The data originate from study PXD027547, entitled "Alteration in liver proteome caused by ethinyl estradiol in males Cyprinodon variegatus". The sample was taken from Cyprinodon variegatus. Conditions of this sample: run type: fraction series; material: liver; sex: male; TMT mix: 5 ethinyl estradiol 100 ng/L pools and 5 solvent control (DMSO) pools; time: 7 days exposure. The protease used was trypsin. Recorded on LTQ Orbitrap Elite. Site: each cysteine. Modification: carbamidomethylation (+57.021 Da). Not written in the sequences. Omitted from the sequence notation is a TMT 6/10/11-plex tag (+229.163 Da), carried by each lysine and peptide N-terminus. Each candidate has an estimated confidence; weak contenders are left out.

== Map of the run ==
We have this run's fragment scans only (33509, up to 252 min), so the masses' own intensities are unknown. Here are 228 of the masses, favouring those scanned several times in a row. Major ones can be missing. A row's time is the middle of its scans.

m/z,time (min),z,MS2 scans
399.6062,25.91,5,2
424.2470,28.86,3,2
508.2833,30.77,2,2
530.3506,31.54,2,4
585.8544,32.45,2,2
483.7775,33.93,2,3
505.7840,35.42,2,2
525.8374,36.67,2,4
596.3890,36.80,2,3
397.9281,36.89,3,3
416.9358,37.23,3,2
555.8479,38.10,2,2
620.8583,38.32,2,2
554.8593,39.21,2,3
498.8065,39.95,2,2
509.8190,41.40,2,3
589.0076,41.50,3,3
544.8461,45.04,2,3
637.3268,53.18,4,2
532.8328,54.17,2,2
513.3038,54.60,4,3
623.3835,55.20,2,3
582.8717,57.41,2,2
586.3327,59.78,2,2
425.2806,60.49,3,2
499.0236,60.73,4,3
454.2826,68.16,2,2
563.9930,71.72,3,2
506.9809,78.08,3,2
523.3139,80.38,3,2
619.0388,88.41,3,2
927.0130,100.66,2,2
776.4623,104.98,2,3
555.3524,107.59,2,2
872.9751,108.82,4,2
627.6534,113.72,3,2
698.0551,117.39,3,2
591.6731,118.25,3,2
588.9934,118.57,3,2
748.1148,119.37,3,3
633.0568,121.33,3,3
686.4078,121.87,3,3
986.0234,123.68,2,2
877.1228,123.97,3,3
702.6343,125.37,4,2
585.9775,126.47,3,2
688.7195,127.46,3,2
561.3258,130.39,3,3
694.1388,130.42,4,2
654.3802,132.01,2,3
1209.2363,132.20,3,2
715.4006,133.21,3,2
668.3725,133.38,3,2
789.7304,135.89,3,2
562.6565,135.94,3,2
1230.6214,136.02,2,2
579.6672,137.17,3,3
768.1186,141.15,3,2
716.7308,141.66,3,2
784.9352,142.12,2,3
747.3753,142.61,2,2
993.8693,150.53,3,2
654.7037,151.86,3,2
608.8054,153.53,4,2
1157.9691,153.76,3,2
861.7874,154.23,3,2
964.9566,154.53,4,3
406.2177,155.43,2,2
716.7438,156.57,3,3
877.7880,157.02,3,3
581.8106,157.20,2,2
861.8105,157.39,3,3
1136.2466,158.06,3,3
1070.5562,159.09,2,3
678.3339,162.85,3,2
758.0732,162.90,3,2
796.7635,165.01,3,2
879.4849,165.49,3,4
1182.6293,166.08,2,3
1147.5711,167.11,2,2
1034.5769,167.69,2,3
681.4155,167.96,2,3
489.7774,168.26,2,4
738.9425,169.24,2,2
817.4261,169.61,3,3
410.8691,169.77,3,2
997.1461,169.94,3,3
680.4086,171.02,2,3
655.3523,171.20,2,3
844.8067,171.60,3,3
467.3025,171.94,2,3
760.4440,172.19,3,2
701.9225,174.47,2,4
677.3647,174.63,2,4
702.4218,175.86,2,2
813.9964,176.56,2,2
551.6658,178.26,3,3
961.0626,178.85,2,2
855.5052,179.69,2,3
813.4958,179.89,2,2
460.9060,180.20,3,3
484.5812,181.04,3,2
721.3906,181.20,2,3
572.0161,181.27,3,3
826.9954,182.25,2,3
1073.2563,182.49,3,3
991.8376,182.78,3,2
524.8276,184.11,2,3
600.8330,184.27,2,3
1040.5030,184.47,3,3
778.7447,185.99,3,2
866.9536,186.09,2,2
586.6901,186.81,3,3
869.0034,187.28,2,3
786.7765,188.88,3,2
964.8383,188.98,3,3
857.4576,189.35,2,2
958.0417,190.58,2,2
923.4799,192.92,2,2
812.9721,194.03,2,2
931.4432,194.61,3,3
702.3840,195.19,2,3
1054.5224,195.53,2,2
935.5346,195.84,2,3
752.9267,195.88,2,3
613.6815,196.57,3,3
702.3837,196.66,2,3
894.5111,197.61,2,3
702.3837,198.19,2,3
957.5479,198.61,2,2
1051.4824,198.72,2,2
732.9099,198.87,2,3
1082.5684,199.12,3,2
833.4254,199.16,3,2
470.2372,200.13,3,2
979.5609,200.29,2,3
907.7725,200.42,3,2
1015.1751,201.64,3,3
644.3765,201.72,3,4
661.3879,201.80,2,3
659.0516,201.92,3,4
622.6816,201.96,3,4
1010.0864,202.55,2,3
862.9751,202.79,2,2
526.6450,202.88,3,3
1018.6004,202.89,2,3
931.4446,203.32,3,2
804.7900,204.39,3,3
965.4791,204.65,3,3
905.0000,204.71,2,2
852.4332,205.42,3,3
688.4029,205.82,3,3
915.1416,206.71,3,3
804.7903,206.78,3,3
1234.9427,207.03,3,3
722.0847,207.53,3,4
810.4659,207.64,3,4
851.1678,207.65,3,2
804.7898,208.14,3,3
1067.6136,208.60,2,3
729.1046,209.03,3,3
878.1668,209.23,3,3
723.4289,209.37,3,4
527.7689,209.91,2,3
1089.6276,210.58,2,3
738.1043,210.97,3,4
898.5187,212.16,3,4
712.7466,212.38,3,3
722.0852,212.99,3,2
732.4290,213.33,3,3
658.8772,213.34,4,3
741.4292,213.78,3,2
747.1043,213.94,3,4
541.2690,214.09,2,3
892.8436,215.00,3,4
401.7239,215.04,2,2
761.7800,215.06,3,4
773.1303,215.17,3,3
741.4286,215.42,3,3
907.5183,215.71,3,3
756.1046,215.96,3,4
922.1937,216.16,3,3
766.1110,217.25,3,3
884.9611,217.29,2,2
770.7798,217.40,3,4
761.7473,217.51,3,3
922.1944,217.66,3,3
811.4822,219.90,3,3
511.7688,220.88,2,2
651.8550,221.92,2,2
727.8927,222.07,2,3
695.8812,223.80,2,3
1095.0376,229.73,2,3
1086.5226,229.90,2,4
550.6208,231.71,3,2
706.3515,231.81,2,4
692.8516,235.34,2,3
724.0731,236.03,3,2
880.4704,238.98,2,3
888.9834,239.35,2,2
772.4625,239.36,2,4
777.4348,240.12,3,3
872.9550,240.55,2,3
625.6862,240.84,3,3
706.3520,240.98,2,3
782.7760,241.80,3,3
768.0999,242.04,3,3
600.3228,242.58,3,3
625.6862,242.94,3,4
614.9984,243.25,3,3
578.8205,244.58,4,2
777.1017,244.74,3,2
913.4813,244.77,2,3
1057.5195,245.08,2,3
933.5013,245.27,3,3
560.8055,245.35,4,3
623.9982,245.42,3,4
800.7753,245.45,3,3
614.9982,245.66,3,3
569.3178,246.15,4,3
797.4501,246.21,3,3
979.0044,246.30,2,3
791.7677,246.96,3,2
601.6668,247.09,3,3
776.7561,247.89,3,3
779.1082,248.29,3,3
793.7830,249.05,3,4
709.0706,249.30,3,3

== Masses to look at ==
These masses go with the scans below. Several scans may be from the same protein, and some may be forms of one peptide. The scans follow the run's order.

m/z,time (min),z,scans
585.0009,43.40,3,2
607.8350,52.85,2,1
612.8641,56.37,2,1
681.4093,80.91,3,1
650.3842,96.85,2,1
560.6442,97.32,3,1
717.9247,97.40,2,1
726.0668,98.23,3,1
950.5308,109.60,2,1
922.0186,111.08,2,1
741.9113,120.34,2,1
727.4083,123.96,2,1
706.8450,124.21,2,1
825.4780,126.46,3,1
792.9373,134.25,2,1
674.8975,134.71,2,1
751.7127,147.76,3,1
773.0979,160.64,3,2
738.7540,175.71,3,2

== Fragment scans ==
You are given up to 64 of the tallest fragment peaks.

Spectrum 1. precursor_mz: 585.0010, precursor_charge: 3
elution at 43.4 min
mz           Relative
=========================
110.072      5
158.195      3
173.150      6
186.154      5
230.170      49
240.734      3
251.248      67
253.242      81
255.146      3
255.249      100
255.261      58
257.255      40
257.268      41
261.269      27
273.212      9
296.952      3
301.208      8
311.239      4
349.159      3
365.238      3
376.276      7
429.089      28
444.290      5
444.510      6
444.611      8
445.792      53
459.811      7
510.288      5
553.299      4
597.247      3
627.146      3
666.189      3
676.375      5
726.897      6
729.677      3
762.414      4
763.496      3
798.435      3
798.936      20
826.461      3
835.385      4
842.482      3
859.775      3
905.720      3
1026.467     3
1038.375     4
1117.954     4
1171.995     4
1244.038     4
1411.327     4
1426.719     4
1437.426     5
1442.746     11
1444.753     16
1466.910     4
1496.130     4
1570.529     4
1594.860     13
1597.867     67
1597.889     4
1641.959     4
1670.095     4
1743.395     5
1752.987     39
Suggested sequence: ATSCGEGAGKK
Assignment confidence: 0.35
Alternative assignments: none of these (confidence 0.65)
Source protein: Anamorsin (CIAPIN1, A0A3Q2G0S1), if the peptide is right
Fragment assignments: cleaved tag 230.170, precursor 1752.987, a1 273.212, b1 301.208, y1 376.276, y5²⁺ 459.811, y10²⁺ 726.897, y9²⁺ 676.375, b6 835.385

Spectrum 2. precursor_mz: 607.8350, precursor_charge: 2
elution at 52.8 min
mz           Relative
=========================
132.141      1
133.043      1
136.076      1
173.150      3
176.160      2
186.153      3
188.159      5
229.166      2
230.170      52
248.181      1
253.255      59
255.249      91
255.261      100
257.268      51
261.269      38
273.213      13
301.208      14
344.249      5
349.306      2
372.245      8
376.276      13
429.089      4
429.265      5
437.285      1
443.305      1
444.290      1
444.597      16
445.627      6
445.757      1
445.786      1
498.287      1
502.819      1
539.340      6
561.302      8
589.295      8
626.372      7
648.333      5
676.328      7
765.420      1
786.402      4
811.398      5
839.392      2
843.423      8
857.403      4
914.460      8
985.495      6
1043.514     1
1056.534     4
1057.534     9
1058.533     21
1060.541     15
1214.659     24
Suggested sequence: AAGCSYK
Assignment confidence: 0.99
Source protein: 2-iminobutanoate/2-iminopropanoate deaminase (A0A3Q2DIC4)
Fragment assignments: cleaved tag 230.170, precursor 1214.659, b1 301.208, y1 376.276, a1 273.213, y6 914.460, b2 372.245, a4 561.302, b4 589.295, y5 843.423, y3 626.372, b5 676.328, y2 539.340, b3 429.265, a6 811.398, a5 648.333, a2 344.249, y4 786.402, b6 839.392, imm. Y 136.076, imm. C(cam) 133.043

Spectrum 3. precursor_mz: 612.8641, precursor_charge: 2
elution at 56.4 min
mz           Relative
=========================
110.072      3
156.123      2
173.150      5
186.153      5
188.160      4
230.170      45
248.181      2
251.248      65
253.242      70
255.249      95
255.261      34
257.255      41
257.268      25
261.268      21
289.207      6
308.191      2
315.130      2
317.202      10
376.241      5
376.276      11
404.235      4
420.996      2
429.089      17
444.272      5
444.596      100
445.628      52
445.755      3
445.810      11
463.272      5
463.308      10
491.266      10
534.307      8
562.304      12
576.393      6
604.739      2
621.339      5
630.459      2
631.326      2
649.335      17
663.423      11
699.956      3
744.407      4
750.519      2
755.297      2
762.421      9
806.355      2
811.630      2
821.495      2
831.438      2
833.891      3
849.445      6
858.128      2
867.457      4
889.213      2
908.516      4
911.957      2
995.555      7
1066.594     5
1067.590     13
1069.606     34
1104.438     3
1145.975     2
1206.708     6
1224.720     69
Suggested sequence: SSSASLSK
Assignment confidence: 0.99
Source protein: Phosphoacetylglucosamine mutase (A0A3Q2CJQ5)
Fragment assignments: precursor 1224.720, cleaved tag 230.170, b5 649.335, b4 562.304, y1 376.276, y4 663.423, y2 463.308, b3 491.266, b1 317.202, b6 762.421, a4 534.307, y3 576.393, a1 289.207, b7 849.445, a2 376.241, a3 463.272, a5 621.339, b6-H2O 744.407, b2 404.235, b7-H2O 831.438, b5-H2O 631.326, y6 821.495

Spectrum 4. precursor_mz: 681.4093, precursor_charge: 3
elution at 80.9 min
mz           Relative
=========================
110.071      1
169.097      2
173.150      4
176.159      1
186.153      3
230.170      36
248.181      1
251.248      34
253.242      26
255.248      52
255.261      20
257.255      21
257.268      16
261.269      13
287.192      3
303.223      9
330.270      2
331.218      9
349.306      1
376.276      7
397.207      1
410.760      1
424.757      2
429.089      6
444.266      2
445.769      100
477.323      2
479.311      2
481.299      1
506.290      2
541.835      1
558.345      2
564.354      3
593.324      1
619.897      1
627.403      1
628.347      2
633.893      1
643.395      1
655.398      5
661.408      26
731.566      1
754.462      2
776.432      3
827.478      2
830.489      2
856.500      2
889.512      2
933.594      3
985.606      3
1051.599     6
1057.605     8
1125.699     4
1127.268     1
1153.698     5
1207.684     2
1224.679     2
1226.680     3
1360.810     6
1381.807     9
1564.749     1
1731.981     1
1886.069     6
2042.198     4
Suggested sequence: TPAEKPALDPSTK
Assignment confidence: 0.99
Source protein: Anamorsin (CIAPIN1, A0A3Q2G0S1)
Fragment assignments: cleaved tag 230.170, y4 661.408, b9 1381.807, a1 303.223, b1 331.218, y8 1057.605, y1 376.276, b7 1153.698, a7 1125.699, precursor 2042.198, y3 564.354, b5 985.606, y5 776.432, y2 477.323, b4 628.347, y12²⁺ 856.500, y6 889.512, b6²⁺ 541.835, b8²⁺ 633.893, b3-H2O 481.299, y4-H2O 643.395

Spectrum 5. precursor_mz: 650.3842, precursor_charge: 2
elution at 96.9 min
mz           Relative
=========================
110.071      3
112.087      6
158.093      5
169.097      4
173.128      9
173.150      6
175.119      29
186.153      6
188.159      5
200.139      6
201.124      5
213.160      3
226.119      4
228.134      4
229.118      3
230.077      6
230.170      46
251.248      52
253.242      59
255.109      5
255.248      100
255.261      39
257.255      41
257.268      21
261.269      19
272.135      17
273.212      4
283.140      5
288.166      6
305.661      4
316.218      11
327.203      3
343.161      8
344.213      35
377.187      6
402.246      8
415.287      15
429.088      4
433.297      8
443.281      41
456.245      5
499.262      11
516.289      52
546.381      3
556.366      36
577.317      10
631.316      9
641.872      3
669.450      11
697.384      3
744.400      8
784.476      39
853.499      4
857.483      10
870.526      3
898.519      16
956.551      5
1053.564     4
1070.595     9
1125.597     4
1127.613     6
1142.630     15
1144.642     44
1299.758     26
Suggested sequence: NVLIDNINR
Assignment confidence: 0.99
Source protein: Eukaryotic translation initiation factor 2 subunit 1 (A0A3Q2DRD9)
Fragment assignments: y4 516.289, cleaved tag 230.170, b2 443.281, b5 784.476, b3 556.366, b1 344.213, y1 175.119, precursor 1299.758, y2-NH3 272.135, b6 898.519, a2 415.287, a1 316.218, y4-NH3 499.262, b4 669.450, y7 857.483, y5 631.316, y6 744.400, internal IDN 343.161, y3 402.246, imm. R-NH3 112.087, y8 956.551, internal LIDN 456.245, y1-NH3 158.093, a6 870.526, precursor-NH3²⁺ 641.872

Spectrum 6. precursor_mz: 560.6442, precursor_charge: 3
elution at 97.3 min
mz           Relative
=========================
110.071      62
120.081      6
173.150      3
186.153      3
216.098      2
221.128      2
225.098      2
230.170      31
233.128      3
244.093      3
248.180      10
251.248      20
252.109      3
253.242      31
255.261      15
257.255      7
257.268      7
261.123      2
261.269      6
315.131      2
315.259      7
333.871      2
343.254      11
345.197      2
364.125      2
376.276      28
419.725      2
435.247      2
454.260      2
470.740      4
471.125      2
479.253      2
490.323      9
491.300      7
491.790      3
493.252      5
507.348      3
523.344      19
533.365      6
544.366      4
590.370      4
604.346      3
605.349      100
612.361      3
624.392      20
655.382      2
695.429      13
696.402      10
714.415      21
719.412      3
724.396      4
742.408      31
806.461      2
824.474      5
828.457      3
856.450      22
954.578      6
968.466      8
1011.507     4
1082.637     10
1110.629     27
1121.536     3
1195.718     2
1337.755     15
Suggested sequence: IFDHNEATFK
Assignment confidence: 0.99
Source protein: Vitellogenin domain-containing protein (A0A3Q2C9I7)
Fragment assignments: b3 605.349, imm. H 110.071, cleaved tag 230.170, b4 742.408, y1 376.276, b5 856.450, a4 714.415, y3 624.392, y2 523.344, y4 695.429, b1 343.254, b2 490.323, b6-NH3 968.466, a1 315.259, imm. F 120.081, y5 824.474, b6²⁺ 493.252, b4-H2O 724.396, internal NE 244.093, a5 828.457, internal HN 252.109, b5-H2O²⁺ 419.725, internal NE-CO 216.098, y5-H2O 806.461, internal NEA 315.131

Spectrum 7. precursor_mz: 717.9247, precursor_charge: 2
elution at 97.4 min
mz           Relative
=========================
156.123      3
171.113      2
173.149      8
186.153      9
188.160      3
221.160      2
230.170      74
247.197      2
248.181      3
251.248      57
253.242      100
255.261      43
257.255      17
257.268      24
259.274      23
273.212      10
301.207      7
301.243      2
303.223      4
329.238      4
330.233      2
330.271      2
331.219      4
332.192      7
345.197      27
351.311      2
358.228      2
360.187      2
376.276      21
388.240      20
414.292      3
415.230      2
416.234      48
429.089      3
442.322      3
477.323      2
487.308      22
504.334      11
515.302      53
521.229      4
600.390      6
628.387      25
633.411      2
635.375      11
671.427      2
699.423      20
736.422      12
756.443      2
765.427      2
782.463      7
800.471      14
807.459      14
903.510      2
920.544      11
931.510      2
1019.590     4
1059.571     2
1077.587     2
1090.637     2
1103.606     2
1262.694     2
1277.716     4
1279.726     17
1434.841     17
Suggested sequence: DAVIATMQK
Assignment confidence: 0.99
Source protein: Vitellogenin domain-containing protein (A0A3Q2C9I7)
Fragment assignments: cleaved tag 230.170, b3 515.302, b2 416.234, b1 345.197, b4 628.387, a3 487.308, y1 376.276, a2 388.240, b5 699.423, precursor 1434.841, y5 807.459, b6 800.471, y4 736.422, y2 504.334, y6 920.544, y3 635.375, b6-H2O 782.463, a4 600.390, b7 931.510, y6-NH3 903.510, a5 671.427, b8 1059.571

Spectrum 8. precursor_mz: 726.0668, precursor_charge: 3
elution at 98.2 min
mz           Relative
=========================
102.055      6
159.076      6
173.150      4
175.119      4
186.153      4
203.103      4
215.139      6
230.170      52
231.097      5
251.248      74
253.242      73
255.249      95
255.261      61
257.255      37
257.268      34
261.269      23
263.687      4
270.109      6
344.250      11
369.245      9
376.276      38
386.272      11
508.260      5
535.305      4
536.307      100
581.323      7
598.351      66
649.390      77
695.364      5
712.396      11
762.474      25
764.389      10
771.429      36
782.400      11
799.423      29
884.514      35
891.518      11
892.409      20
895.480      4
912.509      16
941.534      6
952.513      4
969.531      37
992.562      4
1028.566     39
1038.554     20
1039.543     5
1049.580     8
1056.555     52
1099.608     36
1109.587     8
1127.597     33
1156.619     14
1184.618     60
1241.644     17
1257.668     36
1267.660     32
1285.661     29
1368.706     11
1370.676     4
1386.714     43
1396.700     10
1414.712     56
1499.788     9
Suggested sequence: RPDNSLGSAGTEILCK
Assignment confidence: 0.99
Source protein: Peptide-methionine (R)-S-oxide reductase (A0A3Q2DVT7)
Fragment assignments: y2 536.307, y3 649.390, b3 598.351, b10 1184.618, b12 1414.712, b8 1056.555, cleaved tag 230.170, a12 1386.714, a8 1028.566, y1 376.276, b7 969.531, a11 1257.668, a5 771.429, a9 1099.608, a6 884.514, b9 1127.597, b11-H2O 1267.660, b5 799.423, b11 1285.661, y4 762.474, b8-H2O 1038.554, b6 912.509, a10 1156.619, b5-NH3 782.400, b4 712.396, b1 386.272, y5 891.518, b12-H2O 1396.700, y7 1049.580, b9-H2O 1109.587, b3-NH3 581.323, a7 941.534, imm. E 102.055, internal SA 159.076, b4-NH3 695.364, b8-NH3 1039.543, internal TE 231.097, b6-NH3 895.480, internal TE-CO 203.103, b7-NH3 952.513, y6 992.562

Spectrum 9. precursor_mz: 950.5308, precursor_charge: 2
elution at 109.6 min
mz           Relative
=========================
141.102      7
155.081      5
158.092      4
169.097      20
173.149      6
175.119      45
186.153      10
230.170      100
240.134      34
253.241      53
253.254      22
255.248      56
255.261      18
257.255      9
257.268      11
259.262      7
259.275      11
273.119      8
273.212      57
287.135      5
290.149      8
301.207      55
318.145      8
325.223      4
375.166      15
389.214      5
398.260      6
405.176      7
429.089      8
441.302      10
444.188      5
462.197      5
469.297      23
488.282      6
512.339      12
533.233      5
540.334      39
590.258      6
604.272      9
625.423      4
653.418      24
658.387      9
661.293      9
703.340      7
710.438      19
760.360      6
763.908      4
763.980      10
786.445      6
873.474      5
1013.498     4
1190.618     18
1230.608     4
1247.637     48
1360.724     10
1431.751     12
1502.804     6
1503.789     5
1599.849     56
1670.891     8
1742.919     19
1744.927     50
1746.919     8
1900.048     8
Suggested sequence: none found

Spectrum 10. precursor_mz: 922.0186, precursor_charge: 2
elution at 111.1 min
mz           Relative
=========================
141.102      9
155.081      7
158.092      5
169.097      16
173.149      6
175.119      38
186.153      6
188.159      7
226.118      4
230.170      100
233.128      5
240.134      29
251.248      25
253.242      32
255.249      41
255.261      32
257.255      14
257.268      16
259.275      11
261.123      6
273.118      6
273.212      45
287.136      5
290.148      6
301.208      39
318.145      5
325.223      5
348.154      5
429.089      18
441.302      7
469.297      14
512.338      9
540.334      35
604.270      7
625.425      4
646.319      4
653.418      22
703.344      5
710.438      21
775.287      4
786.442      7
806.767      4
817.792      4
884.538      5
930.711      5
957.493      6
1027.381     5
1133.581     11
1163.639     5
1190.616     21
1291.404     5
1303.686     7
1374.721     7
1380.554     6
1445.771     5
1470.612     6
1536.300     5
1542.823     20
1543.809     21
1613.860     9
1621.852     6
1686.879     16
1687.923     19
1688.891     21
Suggested sequence: APAAIGPYSQAVVVDR
Assignment confidence: 0.99
Source protein: 2-iminobutanoate/2-iminopropanoate deaminase (A0A3Q2DIC4)
Fragment assignments: cleaved tag 230.170, a1 273.212, b1 301.208, y1 175.119, b4 540.334, internal PAA 240.134, b5 653.418, b6 710.438, y11 1190.616, y15 1542.823, b3 469.297, a4 512.338, y7 786.442, a3 441.302, y2-NH3 273.118, y2 290.148, internal GPY 318.145, y14 1445.771, internal PYS 348.154, y1-NH3 158.092, internal SQA 287.136, a5 625.425, internal PYSQAV 646.319

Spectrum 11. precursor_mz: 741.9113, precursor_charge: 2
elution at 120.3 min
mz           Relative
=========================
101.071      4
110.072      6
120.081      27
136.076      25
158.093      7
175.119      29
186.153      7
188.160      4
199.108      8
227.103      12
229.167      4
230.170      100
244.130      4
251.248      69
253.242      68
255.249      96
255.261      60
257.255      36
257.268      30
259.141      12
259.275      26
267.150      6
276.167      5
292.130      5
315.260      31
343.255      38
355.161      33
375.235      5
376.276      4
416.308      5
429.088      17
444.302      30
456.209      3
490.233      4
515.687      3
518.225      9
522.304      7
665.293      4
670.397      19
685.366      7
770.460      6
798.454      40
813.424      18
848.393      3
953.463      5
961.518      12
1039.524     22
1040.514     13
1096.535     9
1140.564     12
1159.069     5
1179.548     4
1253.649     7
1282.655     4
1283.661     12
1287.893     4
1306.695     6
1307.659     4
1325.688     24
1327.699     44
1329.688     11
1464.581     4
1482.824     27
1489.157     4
Suggested sequence: LTPEQYFVTR
Assignment confidence: 0.99
Source protein: Peptide-methionine (R)-S-oxide reductase (A0A3Q2DVT7)
Fragment assignments: cleaved tag 230.170, b5 798.454, b1 343.255, internal PEQ 355.161, a1 315.260, b2 444.302, y1 175.119, imm. F 120.081, precursor 1482.824, imm. Y 136.076, y8 1039.524, b4 670.397, y6 813.424, y9 1140.564, b6 961.518, y2-NH3 259.141, internal PEQY 518.225, y5 685.366, y1-NH3 158.093, y4 522.304, a5 770.460, y3 375.235, a2 416.308, y2 276.167, internal PEQYF 665.293, imm. Q 101.071, internal TPEQ 456.209

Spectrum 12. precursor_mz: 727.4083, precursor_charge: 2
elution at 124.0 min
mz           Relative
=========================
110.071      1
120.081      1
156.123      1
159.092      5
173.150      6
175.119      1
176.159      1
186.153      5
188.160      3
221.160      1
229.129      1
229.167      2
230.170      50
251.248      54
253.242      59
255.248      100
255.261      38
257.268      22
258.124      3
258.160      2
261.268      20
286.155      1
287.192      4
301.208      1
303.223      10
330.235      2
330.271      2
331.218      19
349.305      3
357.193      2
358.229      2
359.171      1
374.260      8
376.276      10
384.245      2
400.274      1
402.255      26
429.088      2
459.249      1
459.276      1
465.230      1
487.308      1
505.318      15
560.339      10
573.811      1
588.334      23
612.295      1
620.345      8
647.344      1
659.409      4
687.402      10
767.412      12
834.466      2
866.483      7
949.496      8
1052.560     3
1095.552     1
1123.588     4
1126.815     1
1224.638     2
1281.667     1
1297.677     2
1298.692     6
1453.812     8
Suggested sequence: TAWVFDEK
Assignment confidence: 0.99
Source protein: Eukaryotic translation initiation factor 2 subunit 1 (A0A3Q2DRD9)
Fragment assignments: cleaved tag 230.170, b2 402.255, b3 588.334, b1 331.218, y2 505.318, y4 767.412, y1 376.276, a3 560.339, b4 687.402, a1 303.223, a2 374.260, y3 620.345, precursor 1453.812, b6 949.496, y5 866.483, imm. W 159.092, y7 1123.588, a4 659.409, y6 1052.560, b5 834.466, b2-H2O 384.245, internal AWV 357.193, imm. F 120.081, y2-H2O 487.308

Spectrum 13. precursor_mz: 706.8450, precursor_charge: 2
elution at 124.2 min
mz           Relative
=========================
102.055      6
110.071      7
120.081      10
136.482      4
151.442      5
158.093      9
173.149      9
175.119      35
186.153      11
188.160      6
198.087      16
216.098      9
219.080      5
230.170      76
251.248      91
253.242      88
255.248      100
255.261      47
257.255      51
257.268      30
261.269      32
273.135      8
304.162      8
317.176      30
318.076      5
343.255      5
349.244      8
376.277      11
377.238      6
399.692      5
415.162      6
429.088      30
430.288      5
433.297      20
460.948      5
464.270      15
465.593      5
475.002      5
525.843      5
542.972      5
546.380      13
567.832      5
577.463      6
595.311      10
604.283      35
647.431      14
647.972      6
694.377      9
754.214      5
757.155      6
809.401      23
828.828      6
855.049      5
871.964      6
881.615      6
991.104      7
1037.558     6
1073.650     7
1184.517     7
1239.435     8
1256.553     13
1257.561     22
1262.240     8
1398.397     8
Suggested sequence: no confident match

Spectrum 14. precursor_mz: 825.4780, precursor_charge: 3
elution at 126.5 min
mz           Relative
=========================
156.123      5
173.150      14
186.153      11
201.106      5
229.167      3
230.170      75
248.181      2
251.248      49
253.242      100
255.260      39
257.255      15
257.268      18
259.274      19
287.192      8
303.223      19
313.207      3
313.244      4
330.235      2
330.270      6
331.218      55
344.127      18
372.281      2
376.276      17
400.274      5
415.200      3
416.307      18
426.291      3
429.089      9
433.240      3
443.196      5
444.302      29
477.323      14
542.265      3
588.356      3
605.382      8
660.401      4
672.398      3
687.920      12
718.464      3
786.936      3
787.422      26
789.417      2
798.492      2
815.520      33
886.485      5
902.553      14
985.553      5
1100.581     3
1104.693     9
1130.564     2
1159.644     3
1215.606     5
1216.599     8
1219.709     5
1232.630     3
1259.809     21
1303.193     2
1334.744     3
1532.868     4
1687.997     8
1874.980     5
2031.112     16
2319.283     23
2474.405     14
Suggested sequence: TLPMDVVDDKSPLQTK
Assignment confidence: 0.99
Source protein: Vitellogenin domain-containing protein (A0A3Q2C9I7)
Fragment assignments: cleaved tag 230.170, b1 331.218, y5 815.520, b2 444.302, b5 787.422, y7 1259.809, a1 303.223, a2 416.307, internal PMD 344.127, y1 376.276, y14 2031.112, y6 902.553, precursor 2474.405, y2 477.323, y8²⁺ 687.920, y11 1687.997, y3 605.382, b9 1215.606, b6 886.485, internal PMDV 443.196, b7 985.553, b8 1100.581, y4 718.464, internal PMDVV 542.265, b10²⁺ 786.936, y3-NH3 588.356, b4 672.398, b2-H2O 426.291, y5-NH3 798.492

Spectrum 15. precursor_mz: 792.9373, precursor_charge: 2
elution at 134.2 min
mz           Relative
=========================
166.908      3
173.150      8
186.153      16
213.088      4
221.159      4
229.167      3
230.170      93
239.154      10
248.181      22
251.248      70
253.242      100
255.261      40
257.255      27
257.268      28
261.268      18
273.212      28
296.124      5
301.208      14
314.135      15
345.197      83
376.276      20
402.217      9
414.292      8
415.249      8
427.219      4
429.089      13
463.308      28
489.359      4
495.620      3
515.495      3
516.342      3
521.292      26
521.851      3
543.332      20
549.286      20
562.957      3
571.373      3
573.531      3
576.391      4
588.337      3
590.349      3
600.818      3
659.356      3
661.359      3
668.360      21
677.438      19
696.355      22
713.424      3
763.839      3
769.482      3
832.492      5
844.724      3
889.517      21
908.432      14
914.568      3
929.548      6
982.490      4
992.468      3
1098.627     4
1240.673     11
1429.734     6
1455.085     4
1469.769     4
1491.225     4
Suggested sequence: N[Deamidated]GFFPDTISK
Assignment confidence: 0.99
Source protein: Vitellogenin domain-containing protein (A0A3Q2C9I7)
Fragment assignments: cleaved tag 230.170, b1 345.197, y2 463.308, a3 521.292, b4 696.355, a4 668.360, y6 889.517, y1 376.276, b3 549.286, y4 677.438, internal PDT 314.135, b6 908.432, y9 1240.673, b2 402.217, internal PDT-H2O 296.124, y3 576.391, internal PDTI 427.219

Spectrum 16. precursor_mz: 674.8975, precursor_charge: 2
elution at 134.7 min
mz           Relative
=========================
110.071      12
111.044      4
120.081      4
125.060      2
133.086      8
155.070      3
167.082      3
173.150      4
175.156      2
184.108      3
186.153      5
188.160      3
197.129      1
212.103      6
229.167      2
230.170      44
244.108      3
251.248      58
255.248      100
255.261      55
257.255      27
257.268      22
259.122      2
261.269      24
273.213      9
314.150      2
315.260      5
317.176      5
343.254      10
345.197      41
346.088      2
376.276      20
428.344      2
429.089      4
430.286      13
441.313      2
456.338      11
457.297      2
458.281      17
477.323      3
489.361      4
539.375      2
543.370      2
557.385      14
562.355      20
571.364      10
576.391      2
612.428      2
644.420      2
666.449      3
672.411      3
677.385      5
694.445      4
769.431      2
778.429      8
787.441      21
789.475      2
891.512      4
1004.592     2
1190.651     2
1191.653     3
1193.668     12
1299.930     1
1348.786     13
Suggested sequence: DILTDWK
Assignment confidence: 0.90
Source protein: Galactosidase, beta 1-like (A0A3Q2GBH5)
Fragment assignments: cleaved tag 230.170, b1 345.197, b5 787.441, y1 376.276, y2 562.355, b2 458.281, a2 430.286, precursor 1348.786, b3 571.364, y4 778.429, y3 677.385, y5 891.512, b4 672.411, y6 1004.592, b5-H2O 769.431, a3 543.370, a4 644.420

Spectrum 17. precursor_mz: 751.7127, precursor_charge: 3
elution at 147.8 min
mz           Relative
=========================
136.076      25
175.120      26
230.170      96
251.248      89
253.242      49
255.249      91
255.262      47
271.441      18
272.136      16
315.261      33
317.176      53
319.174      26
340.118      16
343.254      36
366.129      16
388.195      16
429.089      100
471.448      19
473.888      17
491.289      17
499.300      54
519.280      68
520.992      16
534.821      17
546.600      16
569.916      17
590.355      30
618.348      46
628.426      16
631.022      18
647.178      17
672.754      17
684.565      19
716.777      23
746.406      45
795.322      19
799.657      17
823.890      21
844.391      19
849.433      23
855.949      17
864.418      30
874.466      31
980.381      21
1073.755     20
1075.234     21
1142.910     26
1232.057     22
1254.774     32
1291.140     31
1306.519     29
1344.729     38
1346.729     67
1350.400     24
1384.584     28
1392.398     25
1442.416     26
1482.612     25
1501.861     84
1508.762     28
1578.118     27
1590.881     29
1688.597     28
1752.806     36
Suggested sequence: GMTVQQWDTIYSDLPNR
Assignment confidence: 0.90
Source protein: Phosphoacetylglucosamine mutase (A0A3Q2CJQ5)
Fragment assignments: cleaved tag 230.170, b3 519.280, y4 499.300, b4 618.348, b5 746.406, b6 874.466, a4 590.355, y7 864.418, y1 175.120, imm. Y 136.076, a3 491.289, y2-NH3 272.136

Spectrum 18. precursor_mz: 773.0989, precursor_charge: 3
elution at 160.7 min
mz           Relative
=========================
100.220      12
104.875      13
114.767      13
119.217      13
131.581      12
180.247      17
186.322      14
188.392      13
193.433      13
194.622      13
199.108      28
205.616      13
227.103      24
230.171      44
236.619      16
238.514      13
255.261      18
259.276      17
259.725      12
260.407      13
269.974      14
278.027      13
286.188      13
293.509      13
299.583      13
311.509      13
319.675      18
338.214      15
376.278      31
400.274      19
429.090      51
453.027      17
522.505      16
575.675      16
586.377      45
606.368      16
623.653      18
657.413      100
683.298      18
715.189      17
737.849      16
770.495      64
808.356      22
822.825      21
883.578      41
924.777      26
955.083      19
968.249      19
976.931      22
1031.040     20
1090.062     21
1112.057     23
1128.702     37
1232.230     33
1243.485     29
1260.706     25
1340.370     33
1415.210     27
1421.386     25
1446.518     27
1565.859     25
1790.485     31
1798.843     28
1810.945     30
Suggested sequence: GIVSALLVPEMNEEETK
Assignment confidence: 0.90
Source protein: Vitellogenin domain-containing protein (A0A3Q2C9I7)
Fragment assignments: b5 657.413, b6 770.495, b4 586.377, cleaved tag 230.171, b7 883.578, y1 376.278, b13-NH3 1565.859, b2 400.274, y3 606.368

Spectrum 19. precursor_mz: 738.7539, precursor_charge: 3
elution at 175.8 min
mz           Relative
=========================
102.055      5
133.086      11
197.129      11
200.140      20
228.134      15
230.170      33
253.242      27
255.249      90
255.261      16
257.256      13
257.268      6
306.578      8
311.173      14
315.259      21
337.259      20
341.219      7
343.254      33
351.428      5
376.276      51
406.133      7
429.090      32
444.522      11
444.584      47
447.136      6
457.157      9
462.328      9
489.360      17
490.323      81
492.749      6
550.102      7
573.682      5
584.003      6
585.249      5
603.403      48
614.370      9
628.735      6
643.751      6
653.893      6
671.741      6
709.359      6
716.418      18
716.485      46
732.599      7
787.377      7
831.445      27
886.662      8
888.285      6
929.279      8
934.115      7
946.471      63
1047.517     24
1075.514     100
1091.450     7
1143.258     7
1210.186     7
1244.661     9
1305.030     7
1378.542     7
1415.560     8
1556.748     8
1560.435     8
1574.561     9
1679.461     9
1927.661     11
Suggested sequence: LFPEDDEPVNILNIK
Assignment confidence: 0.99
Source protein: Vitellogenin domain-containing protein (A0A3Q2C9I7)
Fragment assignments: b7 1075.514, b2 490.323, b6 946.471, y1 376.276, y3 603.403, y4 716.485, cleaved tag 230.170, b1 343.254, b5 831.445, a7 1047.517, a1 315.259, internal NI-CO 200.140, b4 716.418, y2 489.360, internal NI 228.134, internal PVN 311.173, internal PV 197.129, internal PEDD 457.157, a2 462.328, internal NIL 341.219, imm. E 102.055

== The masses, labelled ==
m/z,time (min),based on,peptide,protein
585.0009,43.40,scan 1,ATSCGEGAGKK (only a guess),"CIAPIN1, if the peptide is right"
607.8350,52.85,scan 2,AAGCSYK,2-iminobutanoate/2-iminopropanoate deaminase (A0A3Q2DIC4)
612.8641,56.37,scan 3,SSSASLSK,Phosphoacetylglucosamine mutase (A0A3Q2CJQ5)
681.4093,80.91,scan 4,TPAEKPALDPSTK,CIAPIN1
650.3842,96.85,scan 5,NVLIDNINR,Eukaryotic translation initiation factor 2 subunit 1 (A0A3Q2DRD9)
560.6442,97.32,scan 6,IFDHNEATFK,Vitellogenin domain-containing protein (A0A3Q2C9I7)
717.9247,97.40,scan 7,DAVIATMQK,Vitellogenin domain-containing protein (A0A3Q2C9I7)
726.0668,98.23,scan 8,RPDNSLGSAGTEILCK,Peptide-methionine (R)-S-oxide reductase (A0A3Q2DVT7)
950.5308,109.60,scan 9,not assigned,-
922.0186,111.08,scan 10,APAAIGPYSQAVVVDR,2-iminobutanoate/2-iminopropanoate deaminase (A0A3Q2DIC4)
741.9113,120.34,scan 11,LTPEQYFVTR,Peptide-methionine (R)-S-oxide reductase (A0A3Q2DVT7)
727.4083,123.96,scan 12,TAWVFDEK,Eukaryotic translation initiation factor 2 subunit 1 (A0A3Q2DRD9)
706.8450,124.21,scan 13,not assigned,-
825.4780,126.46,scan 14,TLPMDVVDDKSPLQTK,Vitellogenin domain-containing protein (A0A3Q2C9I7)
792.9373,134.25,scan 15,N[Deamidated]GFFPDTISK,Vitellogenin domain-containing protein (A0A3Q2C9I7)
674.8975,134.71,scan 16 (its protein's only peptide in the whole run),DILTDWK,"Galactosidase, beta 1-like (A0A3Q2GBH5) (rests on one peptide)"
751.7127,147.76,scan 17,GMTVQQWDTIYSDLPNR,Phosphoacetylglucosamine mutase (A0A3Q2CJQ5)
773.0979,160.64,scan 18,GIVSALLVPEMNEEETK,Vitellogenin domain-containing protein (A0A3Q2C9I7)
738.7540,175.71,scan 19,LFPEDDEPVNILNIK,Vitellogenin domain-containing protein (A0A3Q2C9I7)

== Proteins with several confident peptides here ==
- Scans 2 and 10: 2 peptides of 2-iminobutanoate/2-iminopropanoate deaminase (A0A3Q2DIC4). These scans cover residues 14-29 and 68-74 of its 136 residues.
- Scans 3 and 17: 2 peptides of Phosphoacetylglucosamine mutase (A0A3Q2CJQ5). These scans cover residues 132-139 and 437-453 of its 545 residues.
- Scans 5 and 12: 2 peptides of Eukaryotic translation initiation factor 2 subunit 1 (A0A3Q2DRD9). These scans cover residues 134-141 and 174-182 of its 315 residues.
- Scans 6, 7, 14, 15, 18 and 19: 6 peptides of Vitellogenin domain-containing protein (A0A3Q2C9I7). These scans cover residues 133-147, 149-165, 285-319 and 679-688 of its 808 residues.
- Scans 8 and 11: 2 peptides of Peptide-methionine (R)-S-oxide reductase (A0A3Q2DVT7). These scans cover residues 58-67 and 132-147 of its 191 residues.